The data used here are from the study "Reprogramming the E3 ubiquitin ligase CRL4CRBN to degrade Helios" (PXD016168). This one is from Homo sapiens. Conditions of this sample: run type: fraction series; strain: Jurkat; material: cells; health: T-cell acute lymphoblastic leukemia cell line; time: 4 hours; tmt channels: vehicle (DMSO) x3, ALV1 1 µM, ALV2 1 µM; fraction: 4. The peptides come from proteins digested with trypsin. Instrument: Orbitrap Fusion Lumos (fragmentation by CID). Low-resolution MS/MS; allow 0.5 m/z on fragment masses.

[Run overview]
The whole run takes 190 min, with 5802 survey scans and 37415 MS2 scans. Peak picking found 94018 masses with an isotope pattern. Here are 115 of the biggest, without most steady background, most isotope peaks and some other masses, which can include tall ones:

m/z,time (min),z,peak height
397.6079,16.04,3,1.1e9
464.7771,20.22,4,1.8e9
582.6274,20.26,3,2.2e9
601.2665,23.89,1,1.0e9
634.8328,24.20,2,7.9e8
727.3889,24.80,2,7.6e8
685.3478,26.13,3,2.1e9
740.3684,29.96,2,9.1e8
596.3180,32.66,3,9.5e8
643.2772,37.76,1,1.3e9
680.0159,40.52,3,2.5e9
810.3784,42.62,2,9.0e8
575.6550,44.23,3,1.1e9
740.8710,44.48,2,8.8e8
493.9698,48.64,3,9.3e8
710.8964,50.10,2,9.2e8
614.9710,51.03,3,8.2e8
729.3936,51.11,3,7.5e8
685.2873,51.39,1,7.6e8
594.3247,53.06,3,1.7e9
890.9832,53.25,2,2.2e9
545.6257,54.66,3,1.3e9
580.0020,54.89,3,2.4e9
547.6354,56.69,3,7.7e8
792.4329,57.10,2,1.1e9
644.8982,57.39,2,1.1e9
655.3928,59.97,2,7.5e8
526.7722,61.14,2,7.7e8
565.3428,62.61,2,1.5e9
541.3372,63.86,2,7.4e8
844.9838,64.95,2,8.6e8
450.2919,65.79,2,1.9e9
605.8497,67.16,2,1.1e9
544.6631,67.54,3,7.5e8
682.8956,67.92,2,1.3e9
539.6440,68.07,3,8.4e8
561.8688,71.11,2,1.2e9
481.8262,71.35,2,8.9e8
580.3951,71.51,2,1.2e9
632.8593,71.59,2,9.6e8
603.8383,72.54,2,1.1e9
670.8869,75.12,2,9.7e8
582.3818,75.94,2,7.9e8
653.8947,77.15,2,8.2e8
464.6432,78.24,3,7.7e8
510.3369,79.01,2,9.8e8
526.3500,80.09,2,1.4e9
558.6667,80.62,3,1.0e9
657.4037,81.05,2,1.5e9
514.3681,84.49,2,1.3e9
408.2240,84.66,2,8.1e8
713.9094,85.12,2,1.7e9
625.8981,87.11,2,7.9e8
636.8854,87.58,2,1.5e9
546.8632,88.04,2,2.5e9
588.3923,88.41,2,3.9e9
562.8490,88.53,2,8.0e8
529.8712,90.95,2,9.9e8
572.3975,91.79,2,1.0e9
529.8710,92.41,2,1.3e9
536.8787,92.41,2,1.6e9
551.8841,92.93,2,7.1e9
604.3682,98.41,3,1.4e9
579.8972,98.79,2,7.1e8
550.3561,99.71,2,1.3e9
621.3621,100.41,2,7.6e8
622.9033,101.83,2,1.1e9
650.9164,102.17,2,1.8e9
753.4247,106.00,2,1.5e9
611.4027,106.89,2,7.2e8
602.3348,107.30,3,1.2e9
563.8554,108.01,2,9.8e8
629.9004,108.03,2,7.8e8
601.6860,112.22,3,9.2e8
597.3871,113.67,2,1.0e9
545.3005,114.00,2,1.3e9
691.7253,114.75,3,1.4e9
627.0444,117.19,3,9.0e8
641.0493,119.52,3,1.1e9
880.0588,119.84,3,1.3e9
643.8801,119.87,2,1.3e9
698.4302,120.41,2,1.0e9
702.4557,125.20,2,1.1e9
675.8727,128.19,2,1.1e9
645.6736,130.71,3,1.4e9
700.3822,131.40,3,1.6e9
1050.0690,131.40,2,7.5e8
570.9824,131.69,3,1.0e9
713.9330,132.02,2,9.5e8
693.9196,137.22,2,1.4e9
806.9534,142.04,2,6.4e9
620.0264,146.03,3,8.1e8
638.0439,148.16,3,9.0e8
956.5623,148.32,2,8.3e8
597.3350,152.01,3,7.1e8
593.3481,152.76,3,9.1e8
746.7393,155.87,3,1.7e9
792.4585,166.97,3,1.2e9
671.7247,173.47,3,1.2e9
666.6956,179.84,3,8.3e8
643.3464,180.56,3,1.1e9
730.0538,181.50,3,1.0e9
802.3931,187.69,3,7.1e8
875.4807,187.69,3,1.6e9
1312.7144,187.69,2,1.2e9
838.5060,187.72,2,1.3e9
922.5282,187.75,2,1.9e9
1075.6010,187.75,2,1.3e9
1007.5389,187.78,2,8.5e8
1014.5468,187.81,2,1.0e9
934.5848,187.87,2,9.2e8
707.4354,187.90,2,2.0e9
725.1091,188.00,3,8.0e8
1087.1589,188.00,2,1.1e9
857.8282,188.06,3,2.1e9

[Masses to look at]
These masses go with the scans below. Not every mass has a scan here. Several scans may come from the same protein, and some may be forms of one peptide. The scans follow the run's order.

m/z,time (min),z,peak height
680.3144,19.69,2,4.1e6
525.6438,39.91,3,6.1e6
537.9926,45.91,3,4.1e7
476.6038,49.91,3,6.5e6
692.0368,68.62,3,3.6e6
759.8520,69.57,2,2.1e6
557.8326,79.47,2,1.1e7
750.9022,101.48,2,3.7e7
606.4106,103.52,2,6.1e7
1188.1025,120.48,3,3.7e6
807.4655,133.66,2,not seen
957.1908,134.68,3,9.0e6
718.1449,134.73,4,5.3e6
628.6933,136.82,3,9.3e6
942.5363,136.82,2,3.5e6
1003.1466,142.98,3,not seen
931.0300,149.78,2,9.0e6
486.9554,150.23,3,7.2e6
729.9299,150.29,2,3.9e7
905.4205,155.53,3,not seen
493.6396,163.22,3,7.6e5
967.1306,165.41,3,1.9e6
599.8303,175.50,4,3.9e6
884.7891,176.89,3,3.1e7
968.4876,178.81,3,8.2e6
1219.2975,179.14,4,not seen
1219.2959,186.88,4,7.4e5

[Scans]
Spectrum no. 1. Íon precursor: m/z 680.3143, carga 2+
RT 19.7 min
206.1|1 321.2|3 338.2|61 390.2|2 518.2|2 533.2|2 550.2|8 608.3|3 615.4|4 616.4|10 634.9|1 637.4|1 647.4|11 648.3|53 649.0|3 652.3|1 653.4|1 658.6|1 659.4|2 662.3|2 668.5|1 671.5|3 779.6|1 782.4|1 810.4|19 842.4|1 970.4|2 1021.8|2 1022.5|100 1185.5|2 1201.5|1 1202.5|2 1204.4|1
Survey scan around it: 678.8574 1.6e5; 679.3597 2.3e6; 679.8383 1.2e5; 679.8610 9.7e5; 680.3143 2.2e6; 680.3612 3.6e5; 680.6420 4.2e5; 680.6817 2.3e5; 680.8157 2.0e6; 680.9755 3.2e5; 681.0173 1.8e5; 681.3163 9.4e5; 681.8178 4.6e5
Fragment matches: y2 +YR at 338.2, y4 +PD at 550.2, b1 +(tmt)-C(cam) at 390.2, b2 +Q at 518.2, b4 +YE at 810.4, b6 +PD at 1022.5, b7 +Y at 1185.5, y2-NH3 at 321.2, precursor-H2O++ at 671.5
Likeliest peptide: (tmt)-C(cam)QYEPDYR (high)

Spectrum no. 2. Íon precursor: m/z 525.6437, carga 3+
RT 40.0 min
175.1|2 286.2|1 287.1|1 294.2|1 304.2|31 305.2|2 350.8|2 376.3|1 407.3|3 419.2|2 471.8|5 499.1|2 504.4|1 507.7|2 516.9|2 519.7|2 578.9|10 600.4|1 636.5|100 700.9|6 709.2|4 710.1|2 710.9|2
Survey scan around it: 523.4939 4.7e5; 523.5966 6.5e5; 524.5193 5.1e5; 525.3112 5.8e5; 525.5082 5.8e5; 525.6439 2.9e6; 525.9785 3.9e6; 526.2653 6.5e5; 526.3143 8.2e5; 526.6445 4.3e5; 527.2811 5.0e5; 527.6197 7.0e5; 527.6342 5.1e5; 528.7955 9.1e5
Fragment matches: y1 +R at 175.1, y2 +E at 304.2, y3 +D at 419.2, b3++ +(tmt)-K(tmt)LI at 407.3, b4++ +E at 471.8, b6++ +VD at 578.9, b7++ +D at 636.5, b8++ +E at 700.9
Likeliest peptide: (tmt)-K(tmt)LIEVDDER (high)

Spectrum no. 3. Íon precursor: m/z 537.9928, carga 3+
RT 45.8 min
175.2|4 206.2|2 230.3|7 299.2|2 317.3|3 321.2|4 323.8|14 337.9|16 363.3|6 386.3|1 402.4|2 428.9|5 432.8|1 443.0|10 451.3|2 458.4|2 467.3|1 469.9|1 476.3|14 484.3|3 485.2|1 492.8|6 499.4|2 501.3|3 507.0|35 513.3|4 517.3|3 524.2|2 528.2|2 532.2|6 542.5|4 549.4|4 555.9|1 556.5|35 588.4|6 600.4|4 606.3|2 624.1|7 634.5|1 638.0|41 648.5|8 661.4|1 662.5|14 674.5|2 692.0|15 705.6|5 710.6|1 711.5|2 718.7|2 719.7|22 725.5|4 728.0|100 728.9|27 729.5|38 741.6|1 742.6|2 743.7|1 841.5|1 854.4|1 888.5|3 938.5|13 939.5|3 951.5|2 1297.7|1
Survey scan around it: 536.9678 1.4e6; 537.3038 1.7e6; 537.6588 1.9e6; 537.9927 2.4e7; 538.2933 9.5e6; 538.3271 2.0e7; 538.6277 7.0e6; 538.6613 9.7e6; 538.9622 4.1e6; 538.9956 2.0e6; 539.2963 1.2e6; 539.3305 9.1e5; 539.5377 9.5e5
Fragment matches: y1 +R at 175.2, y3 +YY at 501.3, y4 +V at 600.4, y5 +Q at 728.0, y7 +PL at 938.5, y8++ +K(tmt) at 648.5, b1 +(tmt)-S at 317.3, b4++ +K(tmt)PL at 443.0, b5++ +Q at 507.0, b6++ +V at 556.5, b7++ +Y at 638.0, b8++ +Y at 719.7, y2 or b2++ at 337.9, precursor-H2O+++ at 532.2, y5 M+1 at 728.9, y7 M+1 at 939.5
Likeliest peptide: (tmt)-SK(tmt)PLQVYYR (high)

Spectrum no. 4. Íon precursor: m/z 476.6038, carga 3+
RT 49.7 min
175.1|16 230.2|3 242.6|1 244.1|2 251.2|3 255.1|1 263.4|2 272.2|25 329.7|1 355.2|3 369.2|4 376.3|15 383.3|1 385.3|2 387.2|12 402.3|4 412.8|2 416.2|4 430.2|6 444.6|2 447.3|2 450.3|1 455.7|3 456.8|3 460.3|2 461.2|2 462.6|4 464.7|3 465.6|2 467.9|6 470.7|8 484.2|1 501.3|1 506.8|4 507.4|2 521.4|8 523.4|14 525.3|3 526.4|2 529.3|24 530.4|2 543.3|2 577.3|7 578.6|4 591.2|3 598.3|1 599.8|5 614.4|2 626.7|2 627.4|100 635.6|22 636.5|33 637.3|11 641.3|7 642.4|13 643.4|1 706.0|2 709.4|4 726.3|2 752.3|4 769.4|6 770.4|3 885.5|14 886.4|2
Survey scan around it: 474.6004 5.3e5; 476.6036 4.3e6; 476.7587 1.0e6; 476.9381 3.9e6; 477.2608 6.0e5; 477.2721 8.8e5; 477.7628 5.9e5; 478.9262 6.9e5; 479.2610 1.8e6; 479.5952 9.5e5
Fragment matches: y1 +R at 175.1, y3 +PD at 387.2, y4 +R at 543.3, y4++ at 272.2, y8++ at 506.8, b1 +(tmt)-W at 416.2, b2 +L at 529.3, b3 +I at 642.4, b5 +QD at 885.5, b6++ +R at 521.4, b8++ +PD at 627.4, y3-H2O at 369.2, y4-H2O at 525.3, y5-NH3 at 641.3, y6-NH3 at 769.4, a3 at 614.4, b2 M+1 at 530.4, b3 M+1 at 643.4, b5 M+1 at 886.4
Likeliest peptide: (tmt)-WLIQDRPDR (high)

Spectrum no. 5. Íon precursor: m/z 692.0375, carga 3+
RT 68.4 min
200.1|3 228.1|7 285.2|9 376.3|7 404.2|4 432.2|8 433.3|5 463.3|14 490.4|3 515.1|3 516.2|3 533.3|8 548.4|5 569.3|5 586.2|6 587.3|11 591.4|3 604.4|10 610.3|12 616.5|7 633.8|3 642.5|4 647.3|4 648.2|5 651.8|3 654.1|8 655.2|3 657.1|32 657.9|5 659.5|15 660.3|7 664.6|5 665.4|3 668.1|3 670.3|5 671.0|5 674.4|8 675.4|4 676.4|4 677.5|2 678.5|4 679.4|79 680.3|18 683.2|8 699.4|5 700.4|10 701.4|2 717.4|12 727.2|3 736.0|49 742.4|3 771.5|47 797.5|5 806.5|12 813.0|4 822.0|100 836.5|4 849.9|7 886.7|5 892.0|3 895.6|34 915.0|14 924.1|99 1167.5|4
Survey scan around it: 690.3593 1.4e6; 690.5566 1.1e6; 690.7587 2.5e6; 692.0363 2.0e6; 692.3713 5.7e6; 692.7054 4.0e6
Fragment matches: y1 +K(tmt) at 376.3, y2 +S at 463.3, y3 +Q at 591.4, y4 +S at 678.5, y10++ at 679.4, y11++ +I at 736.0, y12++ +A at 771.5, y13++ +T at 822.0, y14++ +F at 895.6, y15++ +G at 924.1, b2 +NL at 228.1, b3 +G at 285.2, b4 +F at 432.2, b5 +T at 533.3, b6 +A at 604.4, b7 +I at 717.4, b14++ at 742.4, b15++ +Q at 806.5, b16++ +S at 849.9, y15-H2O++ at 915.0, b6-NH3 at 587.3, b7-NH3 at 700.4, a2 at 200.1, b7-NH3 M+1 at 701.4
Likeliest peptide: NLGFTAIPLHGQM(ox)SQSK(tmt) (high)

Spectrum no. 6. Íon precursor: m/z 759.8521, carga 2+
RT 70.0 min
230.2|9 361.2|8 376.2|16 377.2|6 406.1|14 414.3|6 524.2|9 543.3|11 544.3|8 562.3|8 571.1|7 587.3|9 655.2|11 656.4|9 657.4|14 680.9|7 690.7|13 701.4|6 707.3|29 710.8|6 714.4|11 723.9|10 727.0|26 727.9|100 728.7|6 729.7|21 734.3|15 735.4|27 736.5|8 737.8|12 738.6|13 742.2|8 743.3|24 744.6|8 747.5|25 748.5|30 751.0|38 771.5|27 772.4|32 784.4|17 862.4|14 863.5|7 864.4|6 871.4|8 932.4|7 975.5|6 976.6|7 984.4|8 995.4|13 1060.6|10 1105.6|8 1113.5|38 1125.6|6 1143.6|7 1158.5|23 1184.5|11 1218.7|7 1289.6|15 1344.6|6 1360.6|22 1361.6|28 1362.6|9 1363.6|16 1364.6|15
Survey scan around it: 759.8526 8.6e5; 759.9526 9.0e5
Fragment matches: y3 +AC(cam)R at 406.1, y6 +SLE at 735.4, y8 +ME at 995.4, y9 +Y at 1158.5, b1 +(tmt)-M at 361.2, b2 +Y at 524.2, b3 +M at 655.2, b4 +E at 784.4, b5 +S at 871.4, b6 +L at 984.4, b7 +E at 1113.5, b8 +A at 1184.5, b9 +C(cam) at 1344.6, precursor-H2O++ at 751.0, y6 M+1 at 736.5
Likeliest peptide: (tmt)-MYMESLEAC(cam)R (high)

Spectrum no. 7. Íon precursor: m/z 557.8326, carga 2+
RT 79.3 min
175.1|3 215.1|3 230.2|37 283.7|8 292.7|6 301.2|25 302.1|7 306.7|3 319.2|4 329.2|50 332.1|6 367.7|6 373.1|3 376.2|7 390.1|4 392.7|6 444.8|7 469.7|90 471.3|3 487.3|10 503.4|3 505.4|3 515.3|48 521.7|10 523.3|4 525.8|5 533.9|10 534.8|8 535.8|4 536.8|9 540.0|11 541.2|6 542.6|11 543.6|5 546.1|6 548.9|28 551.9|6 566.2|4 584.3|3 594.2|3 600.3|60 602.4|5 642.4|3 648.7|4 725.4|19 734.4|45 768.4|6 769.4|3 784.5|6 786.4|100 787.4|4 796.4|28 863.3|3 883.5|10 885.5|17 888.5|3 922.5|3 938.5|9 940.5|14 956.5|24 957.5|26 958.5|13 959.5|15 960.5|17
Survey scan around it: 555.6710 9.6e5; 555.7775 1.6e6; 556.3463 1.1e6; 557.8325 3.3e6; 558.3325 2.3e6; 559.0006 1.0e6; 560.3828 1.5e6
Fragment matches: y1 +R at 175.1, y3 +SG at 319.2, y4 +A at 390.1, y5 +L at 503.4, y6 +P at 600.3, y7 +W at 786.4, b1 +(tmt)-V at 329.2, b2 +W at 515.3, b4 +PL at 725.4, b5 +A at 796.4, b6 +S at 883.5, b7 +G at 940.5, y2-NH3 at 215.1, y4-NH3 at 373.1, b7-H2O at 922.5, a1 at 301.2, a2 at 487.3, a3 at 584.3, precursor-H2O++ at 548.9, y7 M+1 at 787.4
Likeliest peptide: (tmt)-VWPLASGR (high)

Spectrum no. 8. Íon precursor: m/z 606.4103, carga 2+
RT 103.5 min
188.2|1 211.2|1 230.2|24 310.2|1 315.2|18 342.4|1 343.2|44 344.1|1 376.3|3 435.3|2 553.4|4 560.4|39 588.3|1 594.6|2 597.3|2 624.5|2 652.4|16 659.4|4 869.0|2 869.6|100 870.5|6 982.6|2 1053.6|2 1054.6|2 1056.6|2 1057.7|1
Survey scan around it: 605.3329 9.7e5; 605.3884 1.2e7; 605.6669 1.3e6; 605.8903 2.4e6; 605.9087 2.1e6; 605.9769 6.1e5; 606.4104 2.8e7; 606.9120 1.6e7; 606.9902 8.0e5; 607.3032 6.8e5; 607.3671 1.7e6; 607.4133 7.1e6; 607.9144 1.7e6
Fragment matches: y1 +K(tmt) at 376.3, y3 +PS at 560.4, y4 +V at 659.4, y6 +PL at 869.6, b1 +(tmt)-I at 343.2, b3 +PL at 553.4, b4 +V at 652.4, a1 at 315.2, y6 M+1 at 870.5
Likeliest peptide: (tmt)-IPLVPSK(tmt) (low) / (tmt)-LPLVPSK(tmt) (low)

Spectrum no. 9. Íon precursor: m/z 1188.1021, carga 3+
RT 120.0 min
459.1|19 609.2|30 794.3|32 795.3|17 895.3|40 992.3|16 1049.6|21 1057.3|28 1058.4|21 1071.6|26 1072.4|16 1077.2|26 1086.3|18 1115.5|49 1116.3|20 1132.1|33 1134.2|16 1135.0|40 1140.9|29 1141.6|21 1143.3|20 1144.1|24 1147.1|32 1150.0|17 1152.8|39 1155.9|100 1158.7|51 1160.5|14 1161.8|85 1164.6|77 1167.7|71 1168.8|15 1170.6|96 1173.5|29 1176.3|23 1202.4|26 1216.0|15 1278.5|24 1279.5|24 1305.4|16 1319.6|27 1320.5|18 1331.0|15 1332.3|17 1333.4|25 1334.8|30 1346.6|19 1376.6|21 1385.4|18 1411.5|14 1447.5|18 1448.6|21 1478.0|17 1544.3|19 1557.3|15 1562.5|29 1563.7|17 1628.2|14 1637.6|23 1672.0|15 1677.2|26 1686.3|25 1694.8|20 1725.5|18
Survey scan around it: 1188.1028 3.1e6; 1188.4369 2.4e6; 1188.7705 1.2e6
Fragment matches: no ion series assigned
Likeliest peptide: unidentified

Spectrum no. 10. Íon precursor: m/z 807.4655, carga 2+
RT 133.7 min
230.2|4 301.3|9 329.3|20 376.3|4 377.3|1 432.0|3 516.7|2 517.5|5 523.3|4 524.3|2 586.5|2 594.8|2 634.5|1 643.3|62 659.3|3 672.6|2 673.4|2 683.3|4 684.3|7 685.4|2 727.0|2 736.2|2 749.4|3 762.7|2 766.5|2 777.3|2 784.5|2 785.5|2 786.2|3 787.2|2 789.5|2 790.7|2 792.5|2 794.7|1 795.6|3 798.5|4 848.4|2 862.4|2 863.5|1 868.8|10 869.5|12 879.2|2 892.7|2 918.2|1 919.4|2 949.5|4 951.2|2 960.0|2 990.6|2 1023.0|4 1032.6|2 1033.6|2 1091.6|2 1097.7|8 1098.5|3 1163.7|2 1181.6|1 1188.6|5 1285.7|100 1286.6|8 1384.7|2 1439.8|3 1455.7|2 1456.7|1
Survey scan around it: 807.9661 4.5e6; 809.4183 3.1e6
Fragment matches: y6 at 749.4, y7 +V at 848.4, y8 +A at 919.4, y10 +TA at 1091.6, y11 +P at 1188.6, y11++ at 594.8, y12 +P at 1285.7, y12++ at 643.3, b1 +(tmt)-V at 329.3, b3 +PP at 523.3, b6 +TAA at 766.5, b10 at 1163.7, b12 +FE at 1439.8, a1 at 301.3, precursor-H2O++ at 798.5, b3 M+1 at 524.3, y12 M+1 at 1286.6
Likeliest peptide: (tmt)-VPPTAAVAQVFER (high)

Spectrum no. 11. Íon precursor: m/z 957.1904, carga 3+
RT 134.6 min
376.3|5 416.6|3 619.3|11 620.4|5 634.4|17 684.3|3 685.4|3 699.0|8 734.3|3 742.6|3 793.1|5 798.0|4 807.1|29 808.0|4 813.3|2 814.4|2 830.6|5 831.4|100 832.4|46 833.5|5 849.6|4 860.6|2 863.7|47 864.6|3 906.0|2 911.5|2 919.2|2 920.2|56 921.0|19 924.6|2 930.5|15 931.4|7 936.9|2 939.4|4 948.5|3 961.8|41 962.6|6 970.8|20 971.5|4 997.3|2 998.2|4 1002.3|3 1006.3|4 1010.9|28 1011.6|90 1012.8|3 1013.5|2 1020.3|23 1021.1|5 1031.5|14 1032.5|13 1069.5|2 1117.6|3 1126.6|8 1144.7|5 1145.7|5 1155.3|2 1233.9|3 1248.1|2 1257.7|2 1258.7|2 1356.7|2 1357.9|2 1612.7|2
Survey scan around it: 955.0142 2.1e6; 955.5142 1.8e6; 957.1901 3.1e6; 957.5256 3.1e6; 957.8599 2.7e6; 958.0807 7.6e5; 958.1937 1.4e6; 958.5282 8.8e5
Fragment matches: y1 +K(tmt) at 376.3, y3 +GW at 619.3, y4 +D at 734.3, y5 +P at 831.4, y6 +V at 930.5, y7 +T at 1031.5, y8 +L at 1144.7, y9 +L at 1257.7, b2 +(tmt)-PK(tmt) at 684.3, b7++ at 634.4, b8++ +E at 699.0, b9++ +S at 742.6, b10 +E at 1612.7, b10++ at 807.1, b11++ +L at 863.7, b12++ +L at 920.2, b13++ +T at 970.8, b14++ +V at 1020.3, y5-H2O at 813.3, y7-H2O at 1013.5, b10-H2O++ at 798.0, b14-H2O++ at 1010.9, b13-H2O++ or b13-NH3++ at 961.8, y5 M+1 at 832.4, y6 M+1 at 931.4, y9 M+1 at 1258.7
Likeliest peptide: (tmt)-PK(tmt)PENQDESELLTVPDGWK(tmt) (high)

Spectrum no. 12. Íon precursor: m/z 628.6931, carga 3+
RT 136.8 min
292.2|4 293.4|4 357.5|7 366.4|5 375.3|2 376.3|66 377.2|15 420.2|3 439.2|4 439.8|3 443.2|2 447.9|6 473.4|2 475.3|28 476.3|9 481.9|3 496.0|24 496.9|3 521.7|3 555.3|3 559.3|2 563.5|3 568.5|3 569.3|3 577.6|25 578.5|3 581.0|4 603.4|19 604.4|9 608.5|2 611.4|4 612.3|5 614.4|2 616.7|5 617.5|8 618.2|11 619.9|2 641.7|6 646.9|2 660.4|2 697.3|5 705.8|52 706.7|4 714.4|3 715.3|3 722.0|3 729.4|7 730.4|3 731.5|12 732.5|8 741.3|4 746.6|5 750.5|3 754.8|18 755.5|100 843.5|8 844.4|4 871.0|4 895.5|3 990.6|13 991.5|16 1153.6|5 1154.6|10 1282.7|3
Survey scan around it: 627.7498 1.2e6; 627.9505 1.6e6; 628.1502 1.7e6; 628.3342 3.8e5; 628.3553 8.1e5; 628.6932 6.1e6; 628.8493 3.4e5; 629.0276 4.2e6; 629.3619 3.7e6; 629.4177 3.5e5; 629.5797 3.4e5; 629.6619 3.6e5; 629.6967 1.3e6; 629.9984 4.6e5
Fragment matches: y1 +K(tmt) at 376.3, y2 +V at 475.3, y3 +Q at 603.4, y4 +Q at 731.5, b3 +(tmt)-SEL at 559.3, b5 +GL at 729.4, b6 +N at 843.5, b7 +F at 990.6, b7++ at 496.0, b8 +Y at 1153.6, b8++ at 577.6, b10++ +QQ at 705.8, b11++ +V at 754.8, y4-NH3 at 714.4, y1 M+1 at 377.2, y2 M+1 at 476.3, y3 M+1 at 604.4, b5 M+1 at 730.4, b6 M+1 at 844.4
Likeliest peptide: (tmt)-SELGLNFYQQVK(tmt) (high)

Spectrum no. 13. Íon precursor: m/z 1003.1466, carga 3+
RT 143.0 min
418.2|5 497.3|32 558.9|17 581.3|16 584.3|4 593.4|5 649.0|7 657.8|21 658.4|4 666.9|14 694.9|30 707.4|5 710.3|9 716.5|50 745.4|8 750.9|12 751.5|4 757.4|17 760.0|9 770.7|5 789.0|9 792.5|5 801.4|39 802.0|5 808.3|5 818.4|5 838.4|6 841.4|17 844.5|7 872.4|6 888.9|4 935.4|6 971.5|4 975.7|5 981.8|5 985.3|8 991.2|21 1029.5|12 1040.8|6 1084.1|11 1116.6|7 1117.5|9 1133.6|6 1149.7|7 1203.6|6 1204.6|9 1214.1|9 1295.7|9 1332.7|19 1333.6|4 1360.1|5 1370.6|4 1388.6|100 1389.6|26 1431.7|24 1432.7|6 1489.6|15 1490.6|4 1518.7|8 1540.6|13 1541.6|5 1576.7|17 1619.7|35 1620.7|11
Fragment matches: y4 at 418.2, y5 +Y at 581.3, y6 +E at 710.3, y7 +M at 841.4, y9 +LY at 1117.5, y10 +S at 1204.6, y12 +PS at 1388.6, y12++ at 694.9, y13 +T at 1489.6, y13++ at 745.4, y14 +S at 1576.7, y14++ at 789.0, y15++ +V at 838.4, b3 +(tmt)-GPL at 497.3, b5 +PY at 757.4, b6 +S at 844.5, b8 +GQ at 1029.5, b9 +S at 1116.6, b9++ at 558.9, b10 +S at 1203.6, b11 +E at 1332.7, b11++ at 666.9, b12 +V at 1431.7, b12++ at 716.5, b13 +S at 1518.7, b13++ at 760.0, b14 +T at 1619.7, b19++ at 1084.1, b20++ +M at 1149.7, b21++ +E at 1214.1, b22++ +Y at 1295.7, b23++ +E at 1360.1, y12-H2O at 1370.6, b13-H2O++ at 750.9, b14-H2O++ at 801.4, b11 M+1 at 1333.6, y12 M+1 at 1389.6, b12 M+1 at 1432.7, y13 M+1 at 1490.6, b14 M+1 at 1620.7
Likeliest peptide: (tmt)-GPLPYSGQSSEVSTPSSLYMEYEGGR (high)

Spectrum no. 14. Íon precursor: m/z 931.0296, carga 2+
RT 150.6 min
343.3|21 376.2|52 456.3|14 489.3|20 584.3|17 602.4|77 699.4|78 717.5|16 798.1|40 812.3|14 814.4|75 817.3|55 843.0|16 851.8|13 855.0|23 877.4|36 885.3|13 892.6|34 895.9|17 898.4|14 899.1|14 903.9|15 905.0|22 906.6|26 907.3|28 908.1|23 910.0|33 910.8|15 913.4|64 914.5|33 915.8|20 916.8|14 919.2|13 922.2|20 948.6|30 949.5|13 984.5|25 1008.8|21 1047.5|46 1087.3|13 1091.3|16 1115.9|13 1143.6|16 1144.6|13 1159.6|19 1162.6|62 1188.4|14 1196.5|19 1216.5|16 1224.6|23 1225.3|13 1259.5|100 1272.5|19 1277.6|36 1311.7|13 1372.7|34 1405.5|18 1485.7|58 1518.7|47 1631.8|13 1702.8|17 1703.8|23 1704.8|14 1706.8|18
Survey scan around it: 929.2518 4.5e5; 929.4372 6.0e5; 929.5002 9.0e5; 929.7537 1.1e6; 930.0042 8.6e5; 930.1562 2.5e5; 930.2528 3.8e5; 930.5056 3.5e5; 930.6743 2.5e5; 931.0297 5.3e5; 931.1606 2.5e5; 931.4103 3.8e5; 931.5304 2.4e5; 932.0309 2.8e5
Fragment matches: y1 +K(tmt) at 376.2, y2 +I at 489.3, y3 +I at 602.4, y4 +D at 717.5, y5 +C(cam) at 877.4, y6 +A at 948.6, y7 +V at 1047.5, y8 +D at 1162.6, y9 +D at 1277.6, y10 +Q at 1405.5, y11 +L at 1518.7, b1 +(tmt)-I at 343.3, b2 +L at 456.3, b3 +Q at 584.3, b4 +D at 699.4, b5 +D at 814.4, b6 +V at 913.4, b7 +A at 984.5, b9 +C(cam)D at 1259.5, b10 +I at 1372.7, b11 +I at 1485.7, precursor-H2O++ at 922.2, b6 M+1 at 914.5, y6 M+1 at 949.5
Likeliest peptide: (tmt)-ILQDDVAC(cam)DIIK(tmt) (high)

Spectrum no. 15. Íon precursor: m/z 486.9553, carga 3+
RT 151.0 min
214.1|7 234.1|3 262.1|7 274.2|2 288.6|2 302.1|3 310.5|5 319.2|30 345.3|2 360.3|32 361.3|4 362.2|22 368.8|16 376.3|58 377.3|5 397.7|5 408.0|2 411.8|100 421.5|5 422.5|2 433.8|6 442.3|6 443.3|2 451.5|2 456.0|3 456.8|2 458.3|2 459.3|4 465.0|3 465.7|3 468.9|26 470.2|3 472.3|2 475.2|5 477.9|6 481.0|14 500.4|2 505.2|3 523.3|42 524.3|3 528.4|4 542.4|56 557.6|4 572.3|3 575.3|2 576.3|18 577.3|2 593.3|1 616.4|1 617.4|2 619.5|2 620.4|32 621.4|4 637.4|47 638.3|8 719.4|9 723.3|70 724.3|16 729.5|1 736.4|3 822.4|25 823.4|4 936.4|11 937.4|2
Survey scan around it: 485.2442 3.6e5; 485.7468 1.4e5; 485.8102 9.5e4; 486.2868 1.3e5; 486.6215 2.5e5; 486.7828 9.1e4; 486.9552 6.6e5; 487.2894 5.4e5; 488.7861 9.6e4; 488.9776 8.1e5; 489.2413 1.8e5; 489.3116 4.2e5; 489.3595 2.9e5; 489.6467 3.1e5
Fragment matches: y1 +K(tmt) at 376.3, y2 +F at 523.3, y2++ at 262.1, y3 +N at 637.4, y3++ at 319.2, y4 +V at 736.4, y4++ at 368.8, y5++ +F at 442.3, y6++ +A at 477.9, b2 +(tmt)-QF at 505.2, b3 +A at 576.3, b4 +F at 723.3, b4++ at 362.2, b5 +V at 822.4, b5++ at 411.8, b6 +N at 936.4, b6++ at 468.9, b7++ +F at 542.4, y3-NH3 at 620.4, y4-NH3 at 719.4, precursor-H2O+++ at 481.0, y1 M+1 at 377.3, y2 M+1 at 524.3, b3 M+1 at 577.3, y3-NH3 M+1 at 621.4, y3 M+1 at 638.3, b4 M+1 at 724.3, b5 M+1 at 823.4, b6 M+1 at 937.4
Likeliest peptide: (tmt)-QFAFVNFK(tmt) (high)

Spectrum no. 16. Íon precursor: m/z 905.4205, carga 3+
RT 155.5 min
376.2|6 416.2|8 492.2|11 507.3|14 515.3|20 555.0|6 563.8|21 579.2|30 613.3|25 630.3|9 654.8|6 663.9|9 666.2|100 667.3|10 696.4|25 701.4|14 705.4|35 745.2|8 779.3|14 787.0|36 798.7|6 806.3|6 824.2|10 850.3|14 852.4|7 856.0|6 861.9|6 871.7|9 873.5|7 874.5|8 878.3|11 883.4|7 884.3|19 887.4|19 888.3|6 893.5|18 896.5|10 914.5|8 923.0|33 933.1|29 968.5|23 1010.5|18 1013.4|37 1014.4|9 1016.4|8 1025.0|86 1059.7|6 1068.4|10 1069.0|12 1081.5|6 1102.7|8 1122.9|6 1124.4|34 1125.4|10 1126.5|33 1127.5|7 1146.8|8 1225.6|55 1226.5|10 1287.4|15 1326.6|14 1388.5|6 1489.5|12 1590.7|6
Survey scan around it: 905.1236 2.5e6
Fragment matches: y4 at 492.2, y5 +S at 579.2, y6 +S at 666.2, y7 +I at 779.3, y8 +A at 850.3, y9 +C(cam) at 1010.5, y10 +N at 1124.4, y11 +Y at 1287.4, y12 +T at 1388.5, y13 +T at 1489.5, y13++ at 745.2, b5 at 914.5, b6 +V at 1013.4, b6++ at 507.3, b7 +I at 1126.5, b7++ at 563.8, b8 +V at 1225.6, b8++ at 613.3, b9 +T at 1326.6, b9++ at 663.9, b11 +TY at 1590.7, b13++ +NC(cam) at 933.1, b14++ +A at 968.5, b15++ +I at 1025.0, b16++ +S at 1069.0, b10-H2O++ at 705.4, b11-H2O++ at 787.0, b16-H2O++ at 1059.7, b15-H2O++ or b15-NH3++ at 1016.4, y6 M+1 at 667.3, b6 M+1 at 1014.4, y10 M+1 at 1125.4, b7 M+1 at 1127.5, b8 M+1 at 1226.5
Likeliest peptide: (tmt)-YEDYNVIVTTYNC(cam)AISSSDDR (high)

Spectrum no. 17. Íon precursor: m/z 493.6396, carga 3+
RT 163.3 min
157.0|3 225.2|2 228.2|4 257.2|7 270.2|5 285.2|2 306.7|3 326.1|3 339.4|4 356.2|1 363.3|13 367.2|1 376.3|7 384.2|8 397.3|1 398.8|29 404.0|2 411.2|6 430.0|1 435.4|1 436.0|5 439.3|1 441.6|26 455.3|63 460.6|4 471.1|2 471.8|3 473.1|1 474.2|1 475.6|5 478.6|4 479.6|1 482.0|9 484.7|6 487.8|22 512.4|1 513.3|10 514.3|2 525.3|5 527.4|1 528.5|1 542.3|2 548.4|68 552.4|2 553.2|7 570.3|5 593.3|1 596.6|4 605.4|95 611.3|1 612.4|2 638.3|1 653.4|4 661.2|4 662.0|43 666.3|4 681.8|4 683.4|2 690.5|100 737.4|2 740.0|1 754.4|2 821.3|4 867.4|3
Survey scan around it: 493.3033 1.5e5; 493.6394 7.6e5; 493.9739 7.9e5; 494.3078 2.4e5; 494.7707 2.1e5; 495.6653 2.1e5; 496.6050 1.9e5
Fragment matches: y1 +K(tmt) at 376.3, y2 +H at 513.3, y2++ at 257.2, y3++ +V at 306.7, y4++ +L at 363.3, y5++ +A at 398.8, y6++ +L at 455.3, y7++ +W at 548.4, y8++ +N at 605.4, y9++ +L at 662.0, y9+++ at 441.6, y10++ +G at 690.5, b2 +VG at 157.0, b3 +L at 270.2, b4 +N at 384.2, b5 +W at 570.3, b6 +L at 683.4, b7 +A at 754.4, b8 +L at 867.4, b5-NH3 at 553.2, precursor-H2O+++ at 487.8, y2 M+1 at 514.3
Likeliest peptide: VGLNWLALVHK(tmt) (high)

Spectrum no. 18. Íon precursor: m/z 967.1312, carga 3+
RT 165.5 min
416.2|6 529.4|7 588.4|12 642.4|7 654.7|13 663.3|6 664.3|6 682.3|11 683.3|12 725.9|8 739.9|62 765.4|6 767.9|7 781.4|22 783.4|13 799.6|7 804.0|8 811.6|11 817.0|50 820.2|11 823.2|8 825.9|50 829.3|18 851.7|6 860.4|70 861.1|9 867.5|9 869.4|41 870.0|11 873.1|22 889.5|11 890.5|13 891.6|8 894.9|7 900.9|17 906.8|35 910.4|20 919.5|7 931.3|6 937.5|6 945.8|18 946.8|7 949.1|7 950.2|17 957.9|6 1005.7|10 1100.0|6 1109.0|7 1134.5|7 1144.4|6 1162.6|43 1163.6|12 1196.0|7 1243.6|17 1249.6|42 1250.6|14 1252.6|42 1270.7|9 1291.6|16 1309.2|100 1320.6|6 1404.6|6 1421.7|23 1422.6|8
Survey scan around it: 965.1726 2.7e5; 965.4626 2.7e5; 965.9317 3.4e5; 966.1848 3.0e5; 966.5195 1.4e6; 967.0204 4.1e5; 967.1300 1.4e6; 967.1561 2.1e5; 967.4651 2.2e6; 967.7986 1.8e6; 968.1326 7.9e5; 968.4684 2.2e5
Fragment matches: no ion series assigned
Likeliest peptide: unidentified

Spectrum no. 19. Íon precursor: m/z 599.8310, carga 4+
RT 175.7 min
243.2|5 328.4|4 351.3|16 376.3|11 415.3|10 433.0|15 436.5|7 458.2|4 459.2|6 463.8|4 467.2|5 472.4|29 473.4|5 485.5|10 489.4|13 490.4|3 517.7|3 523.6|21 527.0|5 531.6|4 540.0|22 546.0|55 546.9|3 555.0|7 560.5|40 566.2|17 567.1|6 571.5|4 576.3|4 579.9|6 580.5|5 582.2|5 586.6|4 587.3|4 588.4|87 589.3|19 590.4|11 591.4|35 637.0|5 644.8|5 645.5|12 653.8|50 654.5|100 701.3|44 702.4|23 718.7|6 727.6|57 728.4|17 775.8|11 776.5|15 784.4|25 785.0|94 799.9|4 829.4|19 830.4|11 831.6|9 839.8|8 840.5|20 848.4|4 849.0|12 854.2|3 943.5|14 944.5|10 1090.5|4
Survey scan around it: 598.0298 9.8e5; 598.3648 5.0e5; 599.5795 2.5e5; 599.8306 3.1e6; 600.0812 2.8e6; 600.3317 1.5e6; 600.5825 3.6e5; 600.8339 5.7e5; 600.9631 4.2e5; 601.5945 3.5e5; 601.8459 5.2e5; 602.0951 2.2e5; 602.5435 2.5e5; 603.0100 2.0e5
Fragment matches: y1 +K(tmt) at 376.3, y2 +L at 489.4, y5++ +HHT at 433.0, y7++ +TL at 540.0, y9++ +ID at 653.8, y10+++ +F at 485.5, y11++ +N at 784.4, y11+++ at 523.6, y12+++ +Q at 566.2, b2 +(tmt)-ND at 459.2, b3 +E at 588.4, b4 +I at 701.3, b4++ at 351.3, b5 +Q at 829.4, b5++ at 415.3, b6 +N at 943.5, b7 +F at 1090.5, b7++ at 546.0, a3 at 560.5, y2-NH3 or b6++ at 472.4, y4 or y10++ at 727.6, y2 M+1 at 490.4, b3 M+1 at 589.3, b4 M+1 at 702.4, b5 M+1 at 830.4, b6 M+1 at 944.5
Likeliest peptide: (tmt)-NDEIQNFIDTLHHTLK(tmt) (high)

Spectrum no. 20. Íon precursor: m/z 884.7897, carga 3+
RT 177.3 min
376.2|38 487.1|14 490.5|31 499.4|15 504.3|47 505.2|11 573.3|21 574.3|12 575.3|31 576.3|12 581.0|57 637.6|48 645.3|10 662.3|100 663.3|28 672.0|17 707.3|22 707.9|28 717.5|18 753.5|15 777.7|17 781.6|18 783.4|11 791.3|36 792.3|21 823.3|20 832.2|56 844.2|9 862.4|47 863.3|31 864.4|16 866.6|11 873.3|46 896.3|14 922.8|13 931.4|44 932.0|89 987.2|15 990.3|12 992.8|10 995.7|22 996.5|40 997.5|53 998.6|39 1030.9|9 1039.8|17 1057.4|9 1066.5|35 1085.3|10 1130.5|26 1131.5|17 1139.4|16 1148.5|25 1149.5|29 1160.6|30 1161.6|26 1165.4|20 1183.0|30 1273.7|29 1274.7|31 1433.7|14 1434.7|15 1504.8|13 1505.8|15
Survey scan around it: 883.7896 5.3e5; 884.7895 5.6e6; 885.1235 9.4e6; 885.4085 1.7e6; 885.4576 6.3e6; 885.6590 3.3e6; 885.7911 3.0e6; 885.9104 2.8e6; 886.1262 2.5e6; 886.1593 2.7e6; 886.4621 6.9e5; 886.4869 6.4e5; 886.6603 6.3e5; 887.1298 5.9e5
Fragment matches: y3 +SNR at 376.2, y4 +Q at 504.3, y5 +A at 575.3, y6 +S at 662.3, y7 +E at 791.3, y8 +A at 862.4, y9 +Q at 990.3, y11 +GT at 1148.5, b3 +(tmt)-TEL at 573.3, b5 +PL at 783.4, b7 +TL at 997.5, b7++ at 499.4, b8 +Y at 1160.6, b9 +L at 1273.7, b10 +C(cam) at 1433.7, b10++ at 717.5, b11 +A at 1504.8, b12++ +G at 781.6, b13++ +T at 832.2, b15++ +QA at 931.4, b16++ +E at 996.5, b17++ +S at 1039.8, b20++ +AQS at 1183.0, y6-NH3 at 645.3, b16-H2O++ at 987.2, y4 M+1 at 505.2, y5 M+1 at 576.3, y6 M+1 at 663.3, y7 M+1 at 792.3, y8 M+1 at 863.3, b7 M+1 at 998.6, b10 M+1 at 1434.7, b11 M+1 at 1505.8
Likeliest peptide: (tmt)-TELPLTLYLC(cam)AGTQAESAQSNR (high)

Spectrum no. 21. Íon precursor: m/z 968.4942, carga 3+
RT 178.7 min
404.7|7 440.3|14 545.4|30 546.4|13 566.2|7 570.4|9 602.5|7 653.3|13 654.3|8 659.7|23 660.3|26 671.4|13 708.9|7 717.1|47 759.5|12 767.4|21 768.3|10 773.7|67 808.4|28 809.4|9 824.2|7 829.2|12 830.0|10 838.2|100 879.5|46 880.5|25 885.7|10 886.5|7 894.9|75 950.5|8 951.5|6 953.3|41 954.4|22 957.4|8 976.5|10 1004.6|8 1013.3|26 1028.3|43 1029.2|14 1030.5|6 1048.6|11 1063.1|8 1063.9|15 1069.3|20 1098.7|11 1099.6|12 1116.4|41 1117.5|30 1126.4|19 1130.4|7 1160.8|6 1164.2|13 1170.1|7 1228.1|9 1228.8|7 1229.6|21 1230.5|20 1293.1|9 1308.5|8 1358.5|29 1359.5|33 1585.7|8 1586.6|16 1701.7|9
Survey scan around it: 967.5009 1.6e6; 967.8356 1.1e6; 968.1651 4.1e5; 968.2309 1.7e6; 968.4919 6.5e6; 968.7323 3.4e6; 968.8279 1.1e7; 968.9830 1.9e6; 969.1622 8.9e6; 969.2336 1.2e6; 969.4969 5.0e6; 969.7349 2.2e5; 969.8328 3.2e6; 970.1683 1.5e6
Fragment matches: y4 at 566.2, y5 +S at 653.3, y6 +N at 767.4, y7 +W at 953.3, y8 +Y at 1116.4, y9 +L at 1229.6, y10 +E at 1358.5, y12 +NI at 1585.7, y16++ at 1013.3, y17++ +A at 1048.6, b3 +(tmt)-NII at 570.4, b4 +T at 671.4, b5 +H at 808.4, b5++ at 404.7, b6 +A at 879.5, b6++ at 440.3, b7 +P at 976.5, b9++ +NL at 602.5, b10++ +D at 660.3, b11++ +N at 717.1, b12++ +I at 773.7, b13++ +E at 838.2, b14++ +L at 894.9, b16++ +YW at 1069.3, b17++ +N at 1126.4, b18++ +S at 1170.1, b20++ +YN at 1308.5, b14-H2O++ at 885.7, b18-H2O++ at 1160.8, y6 M+1 at 768.3, b5 M+1 at 809.4, b6 M+1 at 880.5, y7 M+1 at 954.4, y8 M+1 at 1117.5, y9 M+1 at 1230.5
Likeliest peptide: (tmt)-NIITHAPNLDNIELYWNSYNNR (high)

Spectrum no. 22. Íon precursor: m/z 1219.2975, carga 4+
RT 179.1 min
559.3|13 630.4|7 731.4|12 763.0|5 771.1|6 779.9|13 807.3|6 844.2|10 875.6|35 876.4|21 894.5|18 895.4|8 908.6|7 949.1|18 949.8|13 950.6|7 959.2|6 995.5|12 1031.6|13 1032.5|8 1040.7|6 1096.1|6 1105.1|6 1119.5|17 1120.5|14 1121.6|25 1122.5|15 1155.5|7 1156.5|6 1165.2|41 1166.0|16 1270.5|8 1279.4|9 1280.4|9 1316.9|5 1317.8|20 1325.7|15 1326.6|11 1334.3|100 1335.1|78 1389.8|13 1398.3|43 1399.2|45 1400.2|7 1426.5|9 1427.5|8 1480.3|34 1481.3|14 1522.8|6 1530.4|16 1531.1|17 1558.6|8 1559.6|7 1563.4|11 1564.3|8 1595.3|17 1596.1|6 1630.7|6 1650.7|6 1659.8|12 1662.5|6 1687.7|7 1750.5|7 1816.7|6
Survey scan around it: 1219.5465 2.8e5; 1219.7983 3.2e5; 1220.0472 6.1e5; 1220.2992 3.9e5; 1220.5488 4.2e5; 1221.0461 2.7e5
Fragment matches: y6 at 807.3, y9 +PSQ at 1119.5, y10 +C(cam) at 1279.4, y11 +M(ox) at 1426.5, y14++ +PLI at 875.6, y15++ +M(ox) at 949.1, y18++ +PTF at 1121.6, y19++ +S at 1165.2, y22++ +PIQ at 1334.3, y23++ +Q at 1398.3, y25++ +TY at 1530.4, b3 +(tmt)-MVV at 559.3, b4 +A at 630.4, b5 +T at 731.4, b6 +Y at 894.5, b7 +T at 995.5, b8 +C(cam) at 1155.5, b9 +D at 1270.5, b11 +QC(cam) at 1558.6, b11++ at 779.9, b25++ at 1563.4, b6 M+1 at 895.4, y9 M+1 at 1120.5, b8 M+1 at 1156.5, y10 M+1 at 1280.4, y11 M+1 at 1427.5, b11 M+1 at 1559.6
Likeliest peptide: (tmt)-MVVATYTC(cam)DQC(cam)GAETYQPIQSPTFM(ox)PLIM(ox)C(cam)PSQEC(cam)QTNR (high)

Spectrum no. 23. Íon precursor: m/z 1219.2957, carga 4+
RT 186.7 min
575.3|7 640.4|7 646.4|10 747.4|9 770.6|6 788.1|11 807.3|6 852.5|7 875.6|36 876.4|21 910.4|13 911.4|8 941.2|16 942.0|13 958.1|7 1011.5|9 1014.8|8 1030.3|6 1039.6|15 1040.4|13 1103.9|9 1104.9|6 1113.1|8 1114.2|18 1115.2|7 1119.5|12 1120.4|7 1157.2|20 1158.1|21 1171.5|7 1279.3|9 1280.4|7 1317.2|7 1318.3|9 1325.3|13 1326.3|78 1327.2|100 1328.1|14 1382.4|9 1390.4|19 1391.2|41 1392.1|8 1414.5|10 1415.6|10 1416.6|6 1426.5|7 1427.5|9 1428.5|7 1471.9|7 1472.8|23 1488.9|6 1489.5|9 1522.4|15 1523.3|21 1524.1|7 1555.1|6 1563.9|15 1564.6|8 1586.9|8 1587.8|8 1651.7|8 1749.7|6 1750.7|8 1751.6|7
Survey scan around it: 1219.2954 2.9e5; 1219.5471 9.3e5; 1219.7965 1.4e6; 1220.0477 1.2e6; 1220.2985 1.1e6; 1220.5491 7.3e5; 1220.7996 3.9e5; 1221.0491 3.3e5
Same precursor as scan 22, but 8 min later. A modification may sit on another residue here, which would move the fragments between the two sites. The peaks in common include scan 22's y6, y9, y10, y11 and y14++.
Fragment matches: y6 at 807.3, y9 +PSQ at 1119.5, y10 +C(cam) at 1279.3, y10++ at 640.4, y11 +M(ox) at 1426.5, y14 +PLI at 1749.7, y14++ at 875.6, y15++ +M at 941.2, y19++ at 1157.2, y22++ +PIQ at 1326.3, y23++ +Q at 1390.4, y24++ +Y at 1471.9, y25++ +T at 1522.4, y26++ +E at 1586.9, b3 +(tmt)-M(ox)VV at 575.3, b4 +A at 646.4, b5 +T at 747.4, b6 +Y at 910.4, b7 +T at 1011.5, b8 +C(cam) at 1171.5, b10 +DQ at 1414.5, b11++ +C(cam) at 788.1, b21++ at 1325.3, b24-H2O++ at 1488.9, b6 M+1 at 911.4, y9 M+1 at 1120.4, y10 M+1 at 1280.4, b10 M+1 at 1415.6, y14 M+1 at 1750.7
Likeliest peptide: (tmt)-M(ox)VVATYTC(cam)DQC(cam)GAETYQPIQSPTFMPLIM(ox)C(cam)PSQEC(cam)QTNR (high)

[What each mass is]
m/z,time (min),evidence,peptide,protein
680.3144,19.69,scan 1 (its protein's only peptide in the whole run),(tmt)-C(cam)QYEPDYR,ANKRD16 (rests on one peptide)
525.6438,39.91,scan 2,(tmt)-K(tmt)LIEVDDER,RPS6
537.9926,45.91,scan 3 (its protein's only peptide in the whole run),(tmt)-SK(tmt)PLQVYYR,CD3G (rests on one peptide)
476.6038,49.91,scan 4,(tmt)-WLIQDRPDR,MCM7
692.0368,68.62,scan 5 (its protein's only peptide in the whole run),NLGFTAIPLHGQM(ox)SQSK(tmt),DDX47 (rests on one peptide)
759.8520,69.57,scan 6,(tmt)-MYMESLEAC(cam)R,SP110 (or a close relative)
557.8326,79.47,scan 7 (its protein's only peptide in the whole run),(tmt)-VWPLASGR,FBXW4 (rests on one peptide)
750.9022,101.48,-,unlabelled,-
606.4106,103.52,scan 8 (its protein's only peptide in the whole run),(tmt)-IPLVPSK(tmt) (I or L uncertain),RFX5 (or a close relative) (rests on one peptide)
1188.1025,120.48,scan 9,unlabelled,-
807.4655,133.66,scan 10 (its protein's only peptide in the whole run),(tmt)-VPPTAAVAQVFER,ARID3B (rests on one peptide)
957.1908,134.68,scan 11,(tmt)-PK(tmt)PENQDESELLTVPDGWK(tmt),KRR1
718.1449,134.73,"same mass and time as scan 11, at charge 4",(tmt)-PK(tmt)PENQDESELLTVPDGWK(tmt),KRR1
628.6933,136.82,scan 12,(tmt)-SELGLNFYQQVK(tmt),ZNF277
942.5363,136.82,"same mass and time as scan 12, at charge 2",(tmt)-SELGLNFYQQVK(tmt),ZNF277
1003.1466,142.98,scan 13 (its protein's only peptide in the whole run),(tmt)-GPLPYSGQSSEVSTPSSLYMEYEGGR,RUBCN (rests on one peptide)
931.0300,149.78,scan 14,(tmt)-ILQDDVAC(cam)DIIK(tmt),KRR1
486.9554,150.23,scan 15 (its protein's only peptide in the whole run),(tmt)-QFAFVNFK(tmt),RBM7 (rests on one peptide)
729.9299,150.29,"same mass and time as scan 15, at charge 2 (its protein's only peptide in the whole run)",(tmt)-QFAFVNFK(tmt),RBM7 (rests on one peptide)
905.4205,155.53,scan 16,(tmt)-YEDYNVIVTTYNC(cam)AISSSDDR,SMARCAD1
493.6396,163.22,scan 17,VGLNWLALVHK(tmt),SMARCAD1
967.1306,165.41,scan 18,unlabelled,-
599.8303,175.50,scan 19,(tmt)-NDEIQNFIDTLHHTLK(tmt),FSD1L
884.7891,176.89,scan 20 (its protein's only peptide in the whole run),(tmt)-TELPLTLYLC(cam)AGTQAESAQSNR,GRWD1 (rests on one peptide)
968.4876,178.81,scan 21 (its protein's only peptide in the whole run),(tmt)-NIITHAPNLDNIELYWNSYNNR,NDRG2 (rests on one peptide)
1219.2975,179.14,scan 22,(tmt)-MVVATYTC(cam)DQC(cam)GAETYQPIQSPTFM(ox)PLIM(ox)C(cam)PSQEC(cam)QTNR,MCM7
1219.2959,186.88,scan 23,(tmt)-M(ox)VVATYTC(cam)DQC(cam)GAETYQPIQSPTFMPLIM(ox)C(cam)PSQEC(cam)QTNR,MCM7

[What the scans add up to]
- Scans 4, 22 and 23: 2 peptides of DNA replication licensing factor MCM7 (MCM7, P33993). These scans cover residues 177-215 and 519-527 of its 719 residues.
- Scans 11 and 14: 2 peptides of KRR1 small subunit processome component homolog (KRR1, Q13601). These scans cover residues 23-41 and 135-146 of its 381 residues.
- Scans 16 and 17: 2 peptides of SWI/SNF-related matrix-associated actin-dependent regulator of chromatin subfamily A containing DEAD/H box 1 (SMARCAD1, Q9H4L7). These scans cover residues 503-513 and 594-614 of its 1026 residues.